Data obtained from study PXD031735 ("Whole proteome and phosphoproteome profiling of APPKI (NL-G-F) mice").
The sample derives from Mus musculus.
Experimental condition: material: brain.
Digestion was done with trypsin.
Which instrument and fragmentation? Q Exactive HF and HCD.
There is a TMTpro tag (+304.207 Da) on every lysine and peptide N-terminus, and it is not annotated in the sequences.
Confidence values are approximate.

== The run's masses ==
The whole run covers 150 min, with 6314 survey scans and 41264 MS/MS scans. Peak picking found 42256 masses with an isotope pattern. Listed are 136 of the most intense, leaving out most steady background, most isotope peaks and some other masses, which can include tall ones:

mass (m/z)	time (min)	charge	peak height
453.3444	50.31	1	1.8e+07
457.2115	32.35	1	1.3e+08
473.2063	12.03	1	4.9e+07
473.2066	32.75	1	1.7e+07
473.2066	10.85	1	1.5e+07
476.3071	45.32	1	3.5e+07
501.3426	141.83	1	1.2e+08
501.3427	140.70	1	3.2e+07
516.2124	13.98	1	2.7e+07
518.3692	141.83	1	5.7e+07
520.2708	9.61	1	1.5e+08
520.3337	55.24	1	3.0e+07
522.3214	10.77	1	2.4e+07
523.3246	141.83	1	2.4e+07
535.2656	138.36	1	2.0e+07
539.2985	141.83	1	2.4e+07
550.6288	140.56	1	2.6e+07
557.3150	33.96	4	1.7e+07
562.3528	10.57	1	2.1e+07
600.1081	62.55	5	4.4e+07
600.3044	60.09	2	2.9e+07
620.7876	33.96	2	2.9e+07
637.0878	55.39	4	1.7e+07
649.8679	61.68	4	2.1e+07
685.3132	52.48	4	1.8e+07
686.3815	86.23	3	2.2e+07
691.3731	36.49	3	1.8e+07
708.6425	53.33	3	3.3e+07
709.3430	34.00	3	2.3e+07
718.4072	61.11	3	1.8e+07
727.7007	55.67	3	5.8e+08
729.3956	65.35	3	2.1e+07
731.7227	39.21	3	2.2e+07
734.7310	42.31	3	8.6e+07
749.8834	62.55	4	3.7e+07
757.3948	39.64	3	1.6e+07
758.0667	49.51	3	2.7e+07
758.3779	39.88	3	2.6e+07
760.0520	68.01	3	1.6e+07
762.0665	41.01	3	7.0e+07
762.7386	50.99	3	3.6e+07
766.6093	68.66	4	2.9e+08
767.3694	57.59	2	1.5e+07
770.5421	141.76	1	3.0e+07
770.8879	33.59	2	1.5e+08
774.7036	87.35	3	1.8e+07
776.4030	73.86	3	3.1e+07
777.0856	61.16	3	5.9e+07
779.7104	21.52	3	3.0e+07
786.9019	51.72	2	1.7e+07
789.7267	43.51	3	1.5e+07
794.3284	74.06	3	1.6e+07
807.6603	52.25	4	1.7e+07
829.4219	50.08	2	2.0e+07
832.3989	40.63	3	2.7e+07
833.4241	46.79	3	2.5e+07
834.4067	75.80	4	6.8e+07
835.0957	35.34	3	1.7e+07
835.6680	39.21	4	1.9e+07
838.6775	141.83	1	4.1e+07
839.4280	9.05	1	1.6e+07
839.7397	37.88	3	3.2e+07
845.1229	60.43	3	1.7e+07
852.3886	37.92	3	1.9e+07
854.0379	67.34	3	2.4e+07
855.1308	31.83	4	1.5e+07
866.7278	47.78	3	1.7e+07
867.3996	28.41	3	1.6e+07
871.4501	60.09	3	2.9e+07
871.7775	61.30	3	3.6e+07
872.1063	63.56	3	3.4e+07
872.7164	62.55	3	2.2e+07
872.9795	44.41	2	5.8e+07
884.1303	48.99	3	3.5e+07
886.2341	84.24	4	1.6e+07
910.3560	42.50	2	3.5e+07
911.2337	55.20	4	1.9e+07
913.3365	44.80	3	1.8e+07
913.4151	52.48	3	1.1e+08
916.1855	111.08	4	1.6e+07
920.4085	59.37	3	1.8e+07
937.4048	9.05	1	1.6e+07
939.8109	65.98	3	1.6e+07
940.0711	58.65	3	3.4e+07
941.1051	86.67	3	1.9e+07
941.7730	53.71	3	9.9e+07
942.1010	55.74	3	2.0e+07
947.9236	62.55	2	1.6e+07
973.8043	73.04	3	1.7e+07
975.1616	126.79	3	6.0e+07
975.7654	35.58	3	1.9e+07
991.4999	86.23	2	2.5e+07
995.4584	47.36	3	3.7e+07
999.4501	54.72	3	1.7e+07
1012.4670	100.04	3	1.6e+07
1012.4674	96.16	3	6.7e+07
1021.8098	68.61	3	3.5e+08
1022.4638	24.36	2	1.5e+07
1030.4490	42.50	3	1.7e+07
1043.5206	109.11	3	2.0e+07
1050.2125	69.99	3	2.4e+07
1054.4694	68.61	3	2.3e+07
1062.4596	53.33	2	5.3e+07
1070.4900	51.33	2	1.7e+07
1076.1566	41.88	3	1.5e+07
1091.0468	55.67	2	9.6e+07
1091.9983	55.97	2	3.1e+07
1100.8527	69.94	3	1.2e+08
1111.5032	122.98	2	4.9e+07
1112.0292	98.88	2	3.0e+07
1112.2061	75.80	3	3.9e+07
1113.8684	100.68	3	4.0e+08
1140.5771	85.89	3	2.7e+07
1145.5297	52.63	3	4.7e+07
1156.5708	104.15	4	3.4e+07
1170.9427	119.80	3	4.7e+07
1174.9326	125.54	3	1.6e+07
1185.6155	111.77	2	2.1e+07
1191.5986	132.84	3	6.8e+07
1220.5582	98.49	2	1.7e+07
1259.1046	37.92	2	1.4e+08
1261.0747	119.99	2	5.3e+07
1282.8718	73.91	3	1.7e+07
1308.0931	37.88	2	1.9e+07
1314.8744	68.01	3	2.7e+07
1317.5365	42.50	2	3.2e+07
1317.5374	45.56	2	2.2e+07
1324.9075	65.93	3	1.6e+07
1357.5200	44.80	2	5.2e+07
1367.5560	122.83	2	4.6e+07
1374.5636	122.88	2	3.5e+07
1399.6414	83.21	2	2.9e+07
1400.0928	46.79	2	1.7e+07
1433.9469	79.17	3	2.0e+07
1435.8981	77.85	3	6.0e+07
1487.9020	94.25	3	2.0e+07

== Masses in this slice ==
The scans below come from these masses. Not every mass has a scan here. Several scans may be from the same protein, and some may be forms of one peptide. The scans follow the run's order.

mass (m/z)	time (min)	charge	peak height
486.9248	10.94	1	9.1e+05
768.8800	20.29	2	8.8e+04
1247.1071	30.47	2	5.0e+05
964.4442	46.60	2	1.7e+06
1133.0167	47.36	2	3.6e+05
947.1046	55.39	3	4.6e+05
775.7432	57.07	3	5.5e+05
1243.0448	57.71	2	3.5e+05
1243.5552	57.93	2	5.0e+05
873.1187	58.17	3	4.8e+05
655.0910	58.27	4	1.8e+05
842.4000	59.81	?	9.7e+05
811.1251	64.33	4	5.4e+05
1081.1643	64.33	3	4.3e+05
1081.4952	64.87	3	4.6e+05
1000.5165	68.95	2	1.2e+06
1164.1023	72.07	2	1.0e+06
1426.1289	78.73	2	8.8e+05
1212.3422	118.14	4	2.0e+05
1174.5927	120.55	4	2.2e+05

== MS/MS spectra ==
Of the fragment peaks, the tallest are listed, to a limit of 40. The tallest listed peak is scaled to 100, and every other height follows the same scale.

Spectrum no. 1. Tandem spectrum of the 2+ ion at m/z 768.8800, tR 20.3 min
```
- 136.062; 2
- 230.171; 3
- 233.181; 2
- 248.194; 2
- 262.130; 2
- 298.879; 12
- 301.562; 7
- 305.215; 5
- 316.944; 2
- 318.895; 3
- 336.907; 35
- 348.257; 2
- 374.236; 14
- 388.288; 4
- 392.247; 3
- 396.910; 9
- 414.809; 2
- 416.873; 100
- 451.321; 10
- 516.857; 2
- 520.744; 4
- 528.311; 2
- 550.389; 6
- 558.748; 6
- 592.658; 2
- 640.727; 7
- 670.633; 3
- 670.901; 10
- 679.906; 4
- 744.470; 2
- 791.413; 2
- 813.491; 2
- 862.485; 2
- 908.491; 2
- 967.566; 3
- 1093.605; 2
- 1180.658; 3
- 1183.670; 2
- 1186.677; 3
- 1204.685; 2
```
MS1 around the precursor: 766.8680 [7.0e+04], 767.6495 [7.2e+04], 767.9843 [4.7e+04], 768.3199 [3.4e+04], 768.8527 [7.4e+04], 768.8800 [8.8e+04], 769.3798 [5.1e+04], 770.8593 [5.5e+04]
Sequence: S(ph)PGS(ph)GHVK (0.90)
Source protein: Tripartite motif-containing protein 2 (Trim2, Q9ESN6)
Marked peaks: whole tag = 305.215 | y1 = 451.321 | b3-H3PO4 = 528.311 | y2 = 550.389 | y4 = 744.470 | y5-H3PO4 = 813.491 | y7-H3PO4 = 967.566

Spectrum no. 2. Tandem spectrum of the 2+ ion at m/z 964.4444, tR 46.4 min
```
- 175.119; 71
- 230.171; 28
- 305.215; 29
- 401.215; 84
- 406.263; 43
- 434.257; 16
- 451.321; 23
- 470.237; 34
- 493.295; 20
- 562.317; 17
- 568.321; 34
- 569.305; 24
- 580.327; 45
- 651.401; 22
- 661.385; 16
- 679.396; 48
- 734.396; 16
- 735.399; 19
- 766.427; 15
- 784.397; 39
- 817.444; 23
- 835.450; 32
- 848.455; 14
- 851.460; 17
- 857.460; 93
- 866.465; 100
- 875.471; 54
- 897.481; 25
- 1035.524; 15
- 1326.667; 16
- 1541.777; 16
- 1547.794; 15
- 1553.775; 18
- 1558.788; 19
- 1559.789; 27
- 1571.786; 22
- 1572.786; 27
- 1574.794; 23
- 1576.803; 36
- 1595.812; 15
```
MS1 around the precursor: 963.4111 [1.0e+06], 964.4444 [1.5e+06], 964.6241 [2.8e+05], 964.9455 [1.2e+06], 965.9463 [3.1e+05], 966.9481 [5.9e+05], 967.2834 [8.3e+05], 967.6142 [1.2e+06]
Sequence: TSSVSS(ph)ISQVS(ph)PER (0.98)
Source protein: Phosphatidylinositol 4-kinase alpha (Pi4ka, E9Q3L2)
Marked peaks: y1 = 175.119 | whole tag = 305.215 | y3 = 401.215 | b1 = 406.263 | y4-H3PO4 = 470.237 | b2 = 493.295 | b3-H2O = 562.317 | y5-H3PO4 = 569.305 | b3 = 580.327 | a4 = 651.401 | b4-H2O = 661.385 | b4 = 679.396 | b5 = 766.427 | y7-H3PO4 = 784.397 | b6-H3PO4 = 835.450 | y8-H3PO4 = 897.481

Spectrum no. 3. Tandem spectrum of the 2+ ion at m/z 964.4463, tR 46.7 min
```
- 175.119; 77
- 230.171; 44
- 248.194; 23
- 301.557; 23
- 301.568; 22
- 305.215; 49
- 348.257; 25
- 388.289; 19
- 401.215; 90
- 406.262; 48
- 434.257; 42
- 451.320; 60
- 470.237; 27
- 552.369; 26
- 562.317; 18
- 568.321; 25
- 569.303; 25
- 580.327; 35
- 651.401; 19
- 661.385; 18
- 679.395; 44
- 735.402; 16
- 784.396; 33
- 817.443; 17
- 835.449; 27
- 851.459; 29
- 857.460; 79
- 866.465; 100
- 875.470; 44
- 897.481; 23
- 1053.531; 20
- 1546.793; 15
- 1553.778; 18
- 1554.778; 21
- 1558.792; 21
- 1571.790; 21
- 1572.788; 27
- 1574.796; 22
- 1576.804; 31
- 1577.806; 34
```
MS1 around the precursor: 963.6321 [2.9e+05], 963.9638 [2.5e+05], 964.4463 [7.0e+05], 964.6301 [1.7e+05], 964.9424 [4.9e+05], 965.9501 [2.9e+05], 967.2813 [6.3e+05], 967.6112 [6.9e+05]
The same precursor as scan 2 and at about the same time. Shared peaks include that scan's b1, b3, b4, y1 and y3.
Sequence: TSSVSS(ph)ISQVS(ph)PER (0.70) or TSSVS(ph)SISQVS(ph)PER (0.25)
The peaks do not settle the modification site.
Source protein: Phosphatidylinositol 4-kinase alpha (Pi4ka, E9Q3L2)
Marked peaks (best match): y1 = 175.119 | whole tag = 305.215 | y3 = 401.215 | b1 = 406.262 | y4-H3PO4 = 470.237 | b3-H2O = 562.317 | y5-H3PO4 = 569.303 | b3 = 580.327 | a4 = 651.401 | b4-H2O = 661.385 | b4 = 679.395 | y7-H3PO4 = 784.396 | b6-H3PO4 = 835.449 | y8-H3PO4 = 897.481

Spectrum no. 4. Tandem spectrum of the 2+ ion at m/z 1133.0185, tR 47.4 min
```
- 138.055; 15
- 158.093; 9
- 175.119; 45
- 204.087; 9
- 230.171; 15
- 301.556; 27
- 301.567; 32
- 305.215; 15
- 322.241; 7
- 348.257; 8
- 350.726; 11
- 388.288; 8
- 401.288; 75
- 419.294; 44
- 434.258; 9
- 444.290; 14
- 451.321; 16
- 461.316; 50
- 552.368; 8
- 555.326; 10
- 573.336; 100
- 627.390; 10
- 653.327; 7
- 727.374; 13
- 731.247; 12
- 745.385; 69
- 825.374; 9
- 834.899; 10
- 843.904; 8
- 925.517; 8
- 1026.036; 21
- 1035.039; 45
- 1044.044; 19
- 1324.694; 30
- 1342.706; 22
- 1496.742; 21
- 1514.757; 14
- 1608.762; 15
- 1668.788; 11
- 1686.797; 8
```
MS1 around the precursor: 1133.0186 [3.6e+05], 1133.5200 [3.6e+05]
Sequence: RPS(ph)TQS(ph)QVGDGDGDLIR (0.50) or RPS(ph)T(ph)QSQVGDGDGDLIR (0.30) or RPST(ph)QS(ph)QVGDGDGDLIR (0.10)
The peaks do not settle the modification site.
Source protein: Ras-related protein Rab-36 (Rab36, Q8CAM5)
Marked peaks (best match): y1-NH3 = 158.093 | y1 = 175.119 | whole tag = 305.215 | y3 = 401.288 | b1 = 461.316 | y5-H2O = 555.326 | y5 = 573.336 | b3-H3PO4 = 627.390 | y7-H2O = 727.374 | y7 = 745.385

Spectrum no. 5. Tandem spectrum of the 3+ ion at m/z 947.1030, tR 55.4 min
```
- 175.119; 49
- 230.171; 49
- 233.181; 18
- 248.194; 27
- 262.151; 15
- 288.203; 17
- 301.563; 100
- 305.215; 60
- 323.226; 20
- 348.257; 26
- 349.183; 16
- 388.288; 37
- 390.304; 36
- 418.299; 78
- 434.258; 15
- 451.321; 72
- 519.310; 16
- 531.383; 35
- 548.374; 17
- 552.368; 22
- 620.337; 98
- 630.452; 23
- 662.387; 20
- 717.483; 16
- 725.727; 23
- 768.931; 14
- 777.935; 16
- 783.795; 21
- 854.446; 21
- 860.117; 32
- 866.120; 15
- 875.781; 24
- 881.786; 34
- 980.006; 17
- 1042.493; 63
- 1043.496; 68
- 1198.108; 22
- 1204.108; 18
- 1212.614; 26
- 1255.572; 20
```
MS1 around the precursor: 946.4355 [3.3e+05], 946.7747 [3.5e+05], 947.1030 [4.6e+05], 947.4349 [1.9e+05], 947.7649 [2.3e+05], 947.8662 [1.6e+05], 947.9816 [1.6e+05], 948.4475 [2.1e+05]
Sequence: ILVSSS(ph)RPQSPDHM(ox)S(ph)DASISSR selected as M+2 (0.25) or ILVSS(ph)SRPQSPDHM(ox)S(ph)DASISSR selected as M+2 (0.15) or ILVSS(ph)S(ph)RPQSPDHM(ox)SDASISSR selected as M+2 (0.15) or ILVSSS(ph)RPQS(ph)PDHM(ox)SDASISSR selected as M+2 (0.10) or anything else (0.35)
The peaks do not settle the modification site.
Source protein: Capping protein inhibiting regulator of actin like (Cracdl, E9Q3M9), if the peptide is right
Marked peaks (best match): y1 = 175.119 | y2 = 262.151 | whole tag = 305.215 | y3 = 349.183 | a1 = 390.304 | b1 = 418.299 | b2 = 531.383 | y6 = 620.337 | b3 = 630.452 | b4 = 717.483

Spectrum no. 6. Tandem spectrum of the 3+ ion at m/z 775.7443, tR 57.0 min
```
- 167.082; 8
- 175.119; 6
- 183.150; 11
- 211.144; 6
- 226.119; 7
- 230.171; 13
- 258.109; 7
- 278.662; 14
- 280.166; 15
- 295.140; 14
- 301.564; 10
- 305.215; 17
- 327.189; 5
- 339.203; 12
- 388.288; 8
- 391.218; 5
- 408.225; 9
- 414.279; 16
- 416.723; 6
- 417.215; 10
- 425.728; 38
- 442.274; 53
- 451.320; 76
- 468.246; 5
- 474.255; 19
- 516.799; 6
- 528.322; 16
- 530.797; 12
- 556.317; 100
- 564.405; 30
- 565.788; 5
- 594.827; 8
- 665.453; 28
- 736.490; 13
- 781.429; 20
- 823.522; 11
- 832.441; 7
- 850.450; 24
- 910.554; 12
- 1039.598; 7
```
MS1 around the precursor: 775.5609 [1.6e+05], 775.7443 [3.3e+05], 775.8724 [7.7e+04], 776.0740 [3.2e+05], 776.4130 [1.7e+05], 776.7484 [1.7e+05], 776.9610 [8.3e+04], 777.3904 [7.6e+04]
Sequence: HNPQS(ph)PLQESSATLK (0.99)
Source protein: Protein deacetylase HDAC6 (Hdac6, Q9Z2V5)
Marked peaks: internal-PL-CO = 183.150 | internal-PL = 211.144 | internal-PQ = 226.119 | internal-QE = 258.109 | b2++ = 278.662 | whole tag = 305.215 | b3++ = 327.189 | internal-PLQ = 339.203 | b4++ = 391.218 | a1 = 414.279 | b5-H3PO4++ = 425.728 | b1 = 442.274 | y1 = 451.320 | internal-PLQE = 468.246 | b6-H3PO4++ = 474.255 | a2 = 528.322 | b7-H3PO4++ = 530.797 | b2 = 556.317 | y2 = 564.405 | b8-H3PO4++ = 594.827 | y3 = 665.453 | y4 = 736.490 | b4 = 781.429 | y5 = 823.522 | b5-H3PO4 = 850.450 | y6 = 910.554 | y7 = 1039.598

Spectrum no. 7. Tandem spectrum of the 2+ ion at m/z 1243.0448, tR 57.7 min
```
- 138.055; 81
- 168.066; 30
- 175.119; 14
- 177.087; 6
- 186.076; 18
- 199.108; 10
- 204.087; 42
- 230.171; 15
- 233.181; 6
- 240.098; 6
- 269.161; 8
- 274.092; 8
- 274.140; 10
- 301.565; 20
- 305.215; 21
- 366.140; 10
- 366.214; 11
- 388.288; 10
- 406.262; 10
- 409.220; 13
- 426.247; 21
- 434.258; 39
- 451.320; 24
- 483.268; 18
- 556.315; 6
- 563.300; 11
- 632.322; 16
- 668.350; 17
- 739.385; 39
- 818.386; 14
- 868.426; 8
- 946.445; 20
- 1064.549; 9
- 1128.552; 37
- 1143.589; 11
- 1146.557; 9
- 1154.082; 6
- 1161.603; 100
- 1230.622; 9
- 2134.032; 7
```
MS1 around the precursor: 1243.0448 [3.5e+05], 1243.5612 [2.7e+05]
Sequence: EES(ph)GEQLS(ph)PPVEAGQGPPGR (0.90)
Source protein: Zinc finger and BTB domain containing 16 (Zbtb16, Q3UQ17)
Marked peaks: y1 = 175.119 | whole tag = 305.215 | a1 = 406.262 | y4-NH3 = 409.220 | y4 = 426.247 | b1 = 434.258 | y5 = 483.268 | b2 = 563.300 | b3-H3PO4 = 632.322 | y7 = 668.350 | y8 = 739.385 | b5-H3PO4 = 818.386 | y9 = 868.426 | b6-H3PO4 = 946.445 | y11 = 1064.549 | y12-H2O = 1143.589 | y12 = 1161.603 | y13-H3PO4 = 1230.622

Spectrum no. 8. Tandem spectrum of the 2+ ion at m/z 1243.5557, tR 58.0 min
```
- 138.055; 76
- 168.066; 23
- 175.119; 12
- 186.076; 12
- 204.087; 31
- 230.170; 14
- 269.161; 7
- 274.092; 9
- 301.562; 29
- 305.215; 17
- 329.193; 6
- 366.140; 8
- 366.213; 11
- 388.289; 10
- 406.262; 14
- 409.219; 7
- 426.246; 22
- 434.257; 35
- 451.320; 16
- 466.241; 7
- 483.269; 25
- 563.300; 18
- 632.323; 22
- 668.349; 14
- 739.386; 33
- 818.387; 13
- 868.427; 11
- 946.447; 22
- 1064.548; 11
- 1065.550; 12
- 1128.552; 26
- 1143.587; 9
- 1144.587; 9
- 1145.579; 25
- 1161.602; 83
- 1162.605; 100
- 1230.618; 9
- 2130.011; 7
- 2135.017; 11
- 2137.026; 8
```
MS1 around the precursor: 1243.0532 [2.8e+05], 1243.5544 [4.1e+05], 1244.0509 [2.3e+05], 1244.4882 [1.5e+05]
Sequence: EES(ph)GEQLS(ph)PPVEAGQGPPGR selected as M+1 (0.99)
Source protein: Zinc finger and BTB domain containing 16 (Zbtb16, Q3UQ17)
Marked peaks: y1 = 175.119 | whole tag = 305.215 | y3 = 329.193 | a1 = 406.262 | y4-NH3 = 409.219 | y4 = 426.246 | b1 = 434.257 | y5-NH3 = 466.241 | y5 = 483.269 | b2 = 563.300 | b3-H3PO4 = 632.323 | y7 = 668.349 | y8 = 739.386 | b5-H3PO4 = 818.387 | y9 = 868.427 | b6-H3PO4 = 946.447 | y11 = 1064.548 | y11 iso1 = 1065.550 | y12-H2O = 1143.587 | y12-H2O iso1 = 1144.587 | y12 = 1161.602 | y12 iso1 = 1162.605 | y13-H3PO4 = 1230.618

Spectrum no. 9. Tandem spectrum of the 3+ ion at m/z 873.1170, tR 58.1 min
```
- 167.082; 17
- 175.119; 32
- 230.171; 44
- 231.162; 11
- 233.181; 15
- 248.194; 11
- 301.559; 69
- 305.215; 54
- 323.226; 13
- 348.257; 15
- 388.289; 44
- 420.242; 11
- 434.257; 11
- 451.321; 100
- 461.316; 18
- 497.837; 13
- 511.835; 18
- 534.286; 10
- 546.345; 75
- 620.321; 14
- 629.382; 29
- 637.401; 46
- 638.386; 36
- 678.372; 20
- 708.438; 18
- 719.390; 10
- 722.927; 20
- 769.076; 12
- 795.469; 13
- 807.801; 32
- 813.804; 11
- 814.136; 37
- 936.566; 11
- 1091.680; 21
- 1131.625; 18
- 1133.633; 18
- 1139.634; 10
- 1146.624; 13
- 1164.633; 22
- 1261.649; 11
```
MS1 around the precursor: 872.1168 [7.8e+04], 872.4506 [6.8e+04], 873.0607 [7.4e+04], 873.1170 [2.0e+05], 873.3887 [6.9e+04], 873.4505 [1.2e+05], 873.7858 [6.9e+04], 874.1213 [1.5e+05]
Sequence: RKES(ph)PS(ph)PTGNSAWK (0.98)
Source protein: Capping protein inhibiting regulator of actin like (Cracdl, E9Q3M9)
Marked peaks: b1++ = 231.162 | whole tag = 305.215 | y1 = 451.321 | b1 = 461.316 | b3++ = 511.835 | b4-H3PO4++ = 546.345 | y2 = 637.401 | b6-H3PO4++ = 678.372 | y3 = 708.438 | y4 = 795.469 | b4-H3PO4 = 1091.680 | y8-H2O = 1146.624 | y8 = 1164.633

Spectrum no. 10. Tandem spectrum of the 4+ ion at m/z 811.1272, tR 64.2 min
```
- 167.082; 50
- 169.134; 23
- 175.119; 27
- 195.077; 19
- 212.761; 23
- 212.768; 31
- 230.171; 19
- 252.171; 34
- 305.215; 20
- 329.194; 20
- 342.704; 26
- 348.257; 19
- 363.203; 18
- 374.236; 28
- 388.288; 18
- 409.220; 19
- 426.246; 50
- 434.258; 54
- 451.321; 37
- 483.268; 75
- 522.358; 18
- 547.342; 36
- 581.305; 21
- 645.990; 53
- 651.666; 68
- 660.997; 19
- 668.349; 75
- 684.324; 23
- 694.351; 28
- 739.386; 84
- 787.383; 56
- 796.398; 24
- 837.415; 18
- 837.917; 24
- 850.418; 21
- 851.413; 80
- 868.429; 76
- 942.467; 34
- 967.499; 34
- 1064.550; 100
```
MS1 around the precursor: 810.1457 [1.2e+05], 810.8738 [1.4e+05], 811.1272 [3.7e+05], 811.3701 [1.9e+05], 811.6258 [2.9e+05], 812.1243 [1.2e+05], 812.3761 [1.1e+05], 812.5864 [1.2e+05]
Sequence: ELHYGREES(ph)GEQLS(ph)PPVEAGQGPPGR selected as M+1 (0.99)
Source protein: Zinc finger and BTB domain containing 16 (Zbtb16, Q3UQ17)
Marked peaks: y1 = 175.119 | whole tag = 305.215 | y3 = 329.194 | b3++ = 342.704 | y4-NH3 = 409.220 | y4 = 426.246 | b1 = 434.258 | y5 = 483.268 | b2 = 547.342 | y12++ = 581.305 | y7 = 668.349 | b9-H3PO4++ = 694.351 | y8 = 739.386 | b11-H3PO4++ = 787.383 | y9-H2O = 850.418 | y9 = 868.429 | y10 = 967.499 | y11 = 1064.550

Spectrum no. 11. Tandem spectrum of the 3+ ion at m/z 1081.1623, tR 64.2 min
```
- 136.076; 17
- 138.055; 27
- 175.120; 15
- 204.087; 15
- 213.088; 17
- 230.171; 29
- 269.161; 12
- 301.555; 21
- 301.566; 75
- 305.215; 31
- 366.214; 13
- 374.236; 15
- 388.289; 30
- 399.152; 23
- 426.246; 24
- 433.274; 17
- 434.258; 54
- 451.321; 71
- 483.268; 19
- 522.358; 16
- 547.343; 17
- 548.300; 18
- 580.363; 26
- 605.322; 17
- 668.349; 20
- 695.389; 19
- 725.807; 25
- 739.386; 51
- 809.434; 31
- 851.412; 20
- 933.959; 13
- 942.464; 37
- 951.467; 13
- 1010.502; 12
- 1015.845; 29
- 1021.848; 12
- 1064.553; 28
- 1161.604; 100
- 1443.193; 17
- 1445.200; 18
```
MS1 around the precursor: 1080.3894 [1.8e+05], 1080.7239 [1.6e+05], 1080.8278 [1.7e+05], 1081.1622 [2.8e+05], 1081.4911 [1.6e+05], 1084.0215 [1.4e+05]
Sequence: ELHYGREES(ph)GEQLS(ph)PPVEAGQGPPGR selected as M+1 (0.75) or ELHY(ph)GREESGEQLS(ph)PPVEAGQGPPGR selected as M+1 (0.10)
The peaks do not settle the modification site.
Source protein: Zinc finger and BTB domain containing 16 (Zbtb16, Q3UQ17)
Marked peaks (best match): immonium Y = 136.076 | y1 = 175.120 | whole tag = 305.215 | y4 = 426.246 | b1 = 434.258 | y5 = 483.268 | b2 = 547.343 | y7 = 668.349 | y8 = 739.386 | y11 = 1064.553 | y12 = 1161.604

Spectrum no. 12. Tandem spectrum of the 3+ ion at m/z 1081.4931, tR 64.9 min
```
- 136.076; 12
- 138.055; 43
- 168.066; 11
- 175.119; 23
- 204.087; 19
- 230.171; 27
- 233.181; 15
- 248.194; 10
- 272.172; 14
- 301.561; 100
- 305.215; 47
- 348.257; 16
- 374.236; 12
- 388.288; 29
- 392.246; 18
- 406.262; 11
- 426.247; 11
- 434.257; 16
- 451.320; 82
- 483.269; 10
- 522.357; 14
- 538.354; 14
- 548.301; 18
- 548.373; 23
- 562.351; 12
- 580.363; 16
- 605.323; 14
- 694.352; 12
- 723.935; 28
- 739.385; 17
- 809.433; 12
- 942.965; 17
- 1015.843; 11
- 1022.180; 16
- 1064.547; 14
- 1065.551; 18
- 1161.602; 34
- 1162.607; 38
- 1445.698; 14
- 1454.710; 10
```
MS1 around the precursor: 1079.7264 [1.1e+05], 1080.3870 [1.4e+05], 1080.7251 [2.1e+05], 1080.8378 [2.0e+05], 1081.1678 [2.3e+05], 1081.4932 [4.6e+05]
Sequence: ELHYGREES(ph)GEQLS(ph)PPVEAGQGPPGR selected as M+2 (0.80) or ELHY(ph)GREESGEQLS(ph)PPVEAGQGPPGR selected as M+2 (0.10) or anything else (0.10)
The peaks do not settle the modification site.
Source protein: Zinc finger and BTB domain containing 16 (Zbtb16, Q3UQ17)
Marked peaks (best match): immonium Y = 136.076 | y1 = 175.119 | whole tag = 305.215 | a1 = 406.262 | y4 = 426.247 | b1 = 434.257 | y5 = 483.269 | b9-H3PO4++ = 694.352 | y8 = 739.385 | y11 = 1064.547 | y11 iso1 = 1065.551 | y12 = 1161.602 | y12 iso1 = 1162.607

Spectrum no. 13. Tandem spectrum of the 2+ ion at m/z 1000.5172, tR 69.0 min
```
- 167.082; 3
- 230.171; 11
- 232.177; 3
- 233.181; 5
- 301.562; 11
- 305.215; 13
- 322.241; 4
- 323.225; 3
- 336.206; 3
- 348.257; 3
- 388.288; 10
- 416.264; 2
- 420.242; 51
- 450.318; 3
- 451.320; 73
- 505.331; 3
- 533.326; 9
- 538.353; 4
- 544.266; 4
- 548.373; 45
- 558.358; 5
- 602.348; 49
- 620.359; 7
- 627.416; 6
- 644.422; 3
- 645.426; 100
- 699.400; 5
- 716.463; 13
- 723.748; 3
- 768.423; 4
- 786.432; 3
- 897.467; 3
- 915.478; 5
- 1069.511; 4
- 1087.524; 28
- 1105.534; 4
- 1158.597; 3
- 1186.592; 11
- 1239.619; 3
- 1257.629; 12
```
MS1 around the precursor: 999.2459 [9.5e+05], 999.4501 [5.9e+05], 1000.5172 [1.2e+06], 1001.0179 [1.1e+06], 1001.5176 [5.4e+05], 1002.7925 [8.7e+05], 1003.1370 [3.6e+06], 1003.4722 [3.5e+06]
Sequence: DLSPS(ph)EGDVAPPK (0.50) or DLS(ph)PSEGDVAPPK (0.50)
The peaks do not settle the modification site.
Source protein: Capping protein inhibiting regulator of actin like (Cracdl, E9Q3M9)
Marked peaks (best match): whole tag = 305.215 | b1 = 420.242 | y1 = 451.320 | a2 = 505.331 | b2 = 533.326 | y2 = 548.373 | b3-H2O = 602.348 | b3 = 620.359 | y3-H2O = 627.416 | y3 = 645.426 | b4-H2O = 699.400 | y4 = 716.463 | b5-H3PO4 = 786.432 | b6-H3PO4 = 915.478 | b8-H3PO4 = 1087.524 | b9-H3PO4 = 1186.592 | b10-H3PO4 = 1257.629

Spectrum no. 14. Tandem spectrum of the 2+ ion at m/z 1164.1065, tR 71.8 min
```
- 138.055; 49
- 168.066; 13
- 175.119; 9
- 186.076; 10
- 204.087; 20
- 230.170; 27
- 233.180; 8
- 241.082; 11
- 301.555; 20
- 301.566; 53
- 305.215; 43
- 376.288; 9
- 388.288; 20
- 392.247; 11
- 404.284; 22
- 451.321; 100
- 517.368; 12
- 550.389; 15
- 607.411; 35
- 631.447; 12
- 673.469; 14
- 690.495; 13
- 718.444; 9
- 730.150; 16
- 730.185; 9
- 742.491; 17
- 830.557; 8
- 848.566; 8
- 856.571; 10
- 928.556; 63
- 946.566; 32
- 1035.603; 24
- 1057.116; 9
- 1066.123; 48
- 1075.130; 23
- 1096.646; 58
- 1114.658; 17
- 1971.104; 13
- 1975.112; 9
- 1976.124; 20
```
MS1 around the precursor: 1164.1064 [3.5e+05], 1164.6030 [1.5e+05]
Sequence: VIRSADVS(ph)PTT(ph)EGVK (0.45) or VIRSADVS(ph)PT(ph)TEGVK (0.35) or VIRS(ph)ADVS(ph)PTTEGVK (0.15)
The peaks do not settle the modification site.
Source protein: Tripartite motif-containing protein 2 (Trim2, Q9ESN6)
Marked peaks (best match): whole tag = 305.215 | a1 = 376.288 | b1 = 404.284 | y1 = 451.321 | b2 = 517.368 | y2 = 550.389 | y3 = 607.411 | b3 = 673.469 | y4-H2O = 718.444 | b4-H2O = 742.491 | b6-H2O = 928.556 | b6 = 946.566 | b8-H3PO4 = 1114.658

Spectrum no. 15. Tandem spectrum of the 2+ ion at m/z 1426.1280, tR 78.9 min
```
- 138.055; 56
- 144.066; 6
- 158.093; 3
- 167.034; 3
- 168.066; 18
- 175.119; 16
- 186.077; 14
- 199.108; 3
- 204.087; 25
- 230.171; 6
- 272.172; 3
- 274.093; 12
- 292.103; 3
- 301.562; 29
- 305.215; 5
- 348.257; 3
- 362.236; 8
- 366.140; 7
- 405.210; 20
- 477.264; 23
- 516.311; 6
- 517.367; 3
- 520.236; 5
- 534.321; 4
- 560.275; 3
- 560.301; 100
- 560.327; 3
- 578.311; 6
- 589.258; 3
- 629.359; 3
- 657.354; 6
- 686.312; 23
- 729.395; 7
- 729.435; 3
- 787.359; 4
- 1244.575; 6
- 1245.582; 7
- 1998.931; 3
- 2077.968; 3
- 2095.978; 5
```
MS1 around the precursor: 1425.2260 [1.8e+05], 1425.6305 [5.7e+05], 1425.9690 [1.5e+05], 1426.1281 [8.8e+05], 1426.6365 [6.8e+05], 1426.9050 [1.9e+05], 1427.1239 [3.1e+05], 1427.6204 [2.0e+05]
Sequence: GDT(ph)PPPETITDTNLETPS(ph)DTER selected as M+1 (0.55) or GDTPPPET(ph)ITDTNLETPS(ph)DTER selected as M+1 (0.15) or GDTPPPETIT(ph)DTNLETPS(ph)DTER selected as M+1 (0.15) or anything else (0.15)
The peaks do not settle the modification site.
Source protein: Capping protein inhibiting regulator of actin like (Cracdl, E9Q3M9)
Marked peaks (best match): y1-NH3 = 158.093 | y1 = 175.119 | internal-TP = 199.108 | whole tag = 305.215 | b1 = 362.236 | y3 = 405.210 | b2 = 477.264 | y4 = 520.236 | b3-H3PO4 = 560.301 | y5-H3PO4 = 589.258 | b4-H3PO4 = 657.354 | y6-H3PO4 = 686.312 | y7-H3PO4 = 787.359 | y11-H3PO4 = 1244.575 | y11-H3PO4 iso1 = 1245.582

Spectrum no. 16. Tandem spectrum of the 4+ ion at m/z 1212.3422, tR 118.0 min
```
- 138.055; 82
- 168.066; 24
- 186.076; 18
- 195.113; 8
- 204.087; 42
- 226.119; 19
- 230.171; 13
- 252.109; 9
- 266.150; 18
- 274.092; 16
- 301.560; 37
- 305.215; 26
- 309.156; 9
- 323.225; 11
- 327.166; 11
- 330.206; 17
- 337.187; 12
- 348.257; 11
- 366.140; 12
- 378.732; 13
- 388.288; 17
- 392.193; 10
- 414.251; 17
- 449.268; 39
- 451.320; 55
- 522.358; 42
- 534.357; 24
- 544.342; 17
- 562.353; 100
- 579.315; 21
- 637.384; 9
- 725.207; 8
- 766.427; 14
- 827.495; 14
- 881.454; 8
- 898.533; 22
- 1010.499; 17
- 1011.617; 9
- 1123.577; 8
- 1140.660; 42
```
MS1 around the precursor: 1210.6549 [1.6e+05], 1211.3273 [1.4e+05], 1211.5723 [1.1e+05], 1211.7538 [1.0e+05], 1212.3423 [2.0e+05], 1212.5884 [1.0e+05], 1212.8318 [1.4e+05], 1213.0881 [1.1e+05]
Sequence: unknown

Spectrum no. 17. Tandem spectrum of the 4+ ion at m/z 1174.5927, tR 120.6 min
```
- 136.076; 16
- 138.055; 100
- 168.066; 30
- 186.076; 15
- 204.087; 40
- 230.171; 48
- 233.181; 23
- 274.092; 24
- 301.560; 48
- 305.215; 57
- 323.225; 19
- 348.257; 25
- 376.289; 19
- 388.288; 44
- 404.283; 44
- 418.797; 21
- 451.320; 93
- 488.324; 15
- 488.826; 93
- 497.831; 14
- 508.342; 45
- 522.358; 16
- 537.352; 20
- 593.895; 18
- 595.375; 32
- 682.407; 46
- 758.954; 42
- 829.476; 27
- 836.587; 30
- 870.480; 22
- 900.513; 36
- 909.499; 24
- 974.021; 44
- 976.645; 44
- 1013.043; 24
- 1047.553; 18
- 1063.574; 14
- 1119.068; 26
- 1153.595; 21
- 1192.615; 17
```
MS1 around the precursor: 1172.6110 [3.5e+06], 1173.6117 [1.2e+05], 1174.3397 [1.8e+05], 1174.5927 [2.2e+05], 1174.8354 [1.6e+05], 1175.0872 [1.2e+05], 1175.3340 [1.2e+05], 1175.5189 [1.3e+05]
Sequence: VKAS(ph)PITNDGEDEFVPS(ph)DGLDKDEYAFSSGK selected as M+1 (0.90)
Source protein: DNA topoisomerase 2-beta (Top2b, Q64511)
Marked peaks: immonium Y = 136.076 | whole tag = 305.215 | a1 = 376.289 | b1 = 404.283 | b2++ = 418.797 | y1 = 451.320 | b4-H3PO4++ = 488.826 | y2 = 508.342 | b5-H3PO4++ = 537.352 | b6-H3PO4++ = 593.895 | y3 = 595.375 | y4 = 682.407 | b9-H3PO4++ = 758.954 | y5 = 829.476 | b2 = 836.587 | y10++ = 870.480 | y6 = 900.513 | b12-H3PO4++ = 909.499 | b13-H3PO4++ = 974.021 | b4-H3PO4 = 976.645 | y13++ = 1013.043 | b14-H3PO4++ = 1047.553 | y7 = 1063.574 | y16-H3PO4++ = 1153.595 | y8 = 1192.615

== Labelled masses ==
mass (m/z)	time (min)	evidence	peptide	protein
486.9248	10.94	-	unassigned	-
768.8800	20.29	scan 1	S(ph)PGS(ph)GHVK	Trim2
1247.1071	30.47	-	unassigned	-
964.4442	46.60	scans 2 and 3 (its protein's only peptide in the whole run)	TSSVSS(ph)ISQVS(ph)PER	Pi4ka (rests on one peptide)
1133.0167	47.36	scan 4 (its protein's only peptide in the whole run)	RPS(ph)TQS(ph)QVGDGDGDLIR (site uncertain)	Rab36 (rests on one peptide)
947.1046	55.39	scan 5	ILVSSS(ph)RPQSPDHM(ox)S(ph)DASISSR selected as M+2 (only a guess)	Cracdl, if the peptide is right
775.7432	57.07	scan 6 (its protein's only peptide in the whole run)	HNPQS(ph)PLQESSATLK	Hdac6 (rests on one peptide)
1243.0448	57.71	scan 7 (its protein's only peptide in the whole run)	EES(ph)GEQLS(ph)PPVEAGQGPPGR	Zbtb16 (rests on one peptide)
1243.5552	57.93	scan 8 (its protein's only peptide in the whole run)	EES(ph)GEQLS(ph)PPVEAGQGPPGR selected as M+1	Zbtb16 (rests on one peptide)
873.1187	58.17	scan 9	RKES(ph)PS(ph)PTGNSAWK	Cracdl
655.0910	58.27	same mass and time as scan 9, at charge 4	RKES(ph)PS(ph)PTGNSAWK	Cracdl
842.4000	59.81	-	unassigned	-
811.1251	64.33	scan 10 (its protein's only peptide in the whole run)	ELHYGREES(ph)GEQLS(ph)PPVEAGQGPPGR selected as M+1	Zbtb16 (rests on one peptide)
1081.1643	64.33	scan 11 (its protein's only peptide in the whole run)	ELHYGREES(ph)GEQLS(ph)PPVEAGQGPPGR selected as M+1 (site uncertain)	Zbtb16 (rests on one peptide)
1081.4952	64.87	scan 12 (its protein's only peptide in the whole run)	ELHYGREES(ph)GEQLS(ph)PPVEAGQGPPGR selected as M+2 (site uncertain)	Zbtb16 (rests on one peptide)
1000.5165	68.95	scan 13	DLSPS(ph)EGDVAPPK (site uncertain)	Cracdl
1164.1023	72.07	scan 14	VIRSADVS(ph)PTT(ph)EGVK (site uncertain)	Trim2
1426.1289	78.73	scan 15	GDT(ph)PPPETITDTNLETPS(ph)DTER selected as M+1 (site uncertain)	Cracdl
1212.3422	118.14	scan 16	unassigned	-
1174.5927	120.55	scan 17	VKAS(ph)PITNDGEDEFVPS(ph)DGLDKDEYAFSSGK selected as M+1	Top2b

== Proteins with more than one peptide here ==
- Scans 1 and 14: 2 peptides of Tripartite motif-containing protein 2 (Trim2, Q9ESN6). These scans cover residues 421-435 and 440-447 of its 744 residues.
- Scans 7, 8, 10, 11 and 12: 2 peptides of Zinc finger and BTB domain containing 16 (Zbtb16, Q3UQ17). These scans cover residues 294-319 of its 673 residues.
- Scans 9, 13 and 15: 3 peptides of Capping protein inhibiting regulator of actin like (Cracdl, E9Q3M9). These scans cover residues 42-55, 610-622 and 658-679 of its 1175 residues. Scan 5 may belong here too.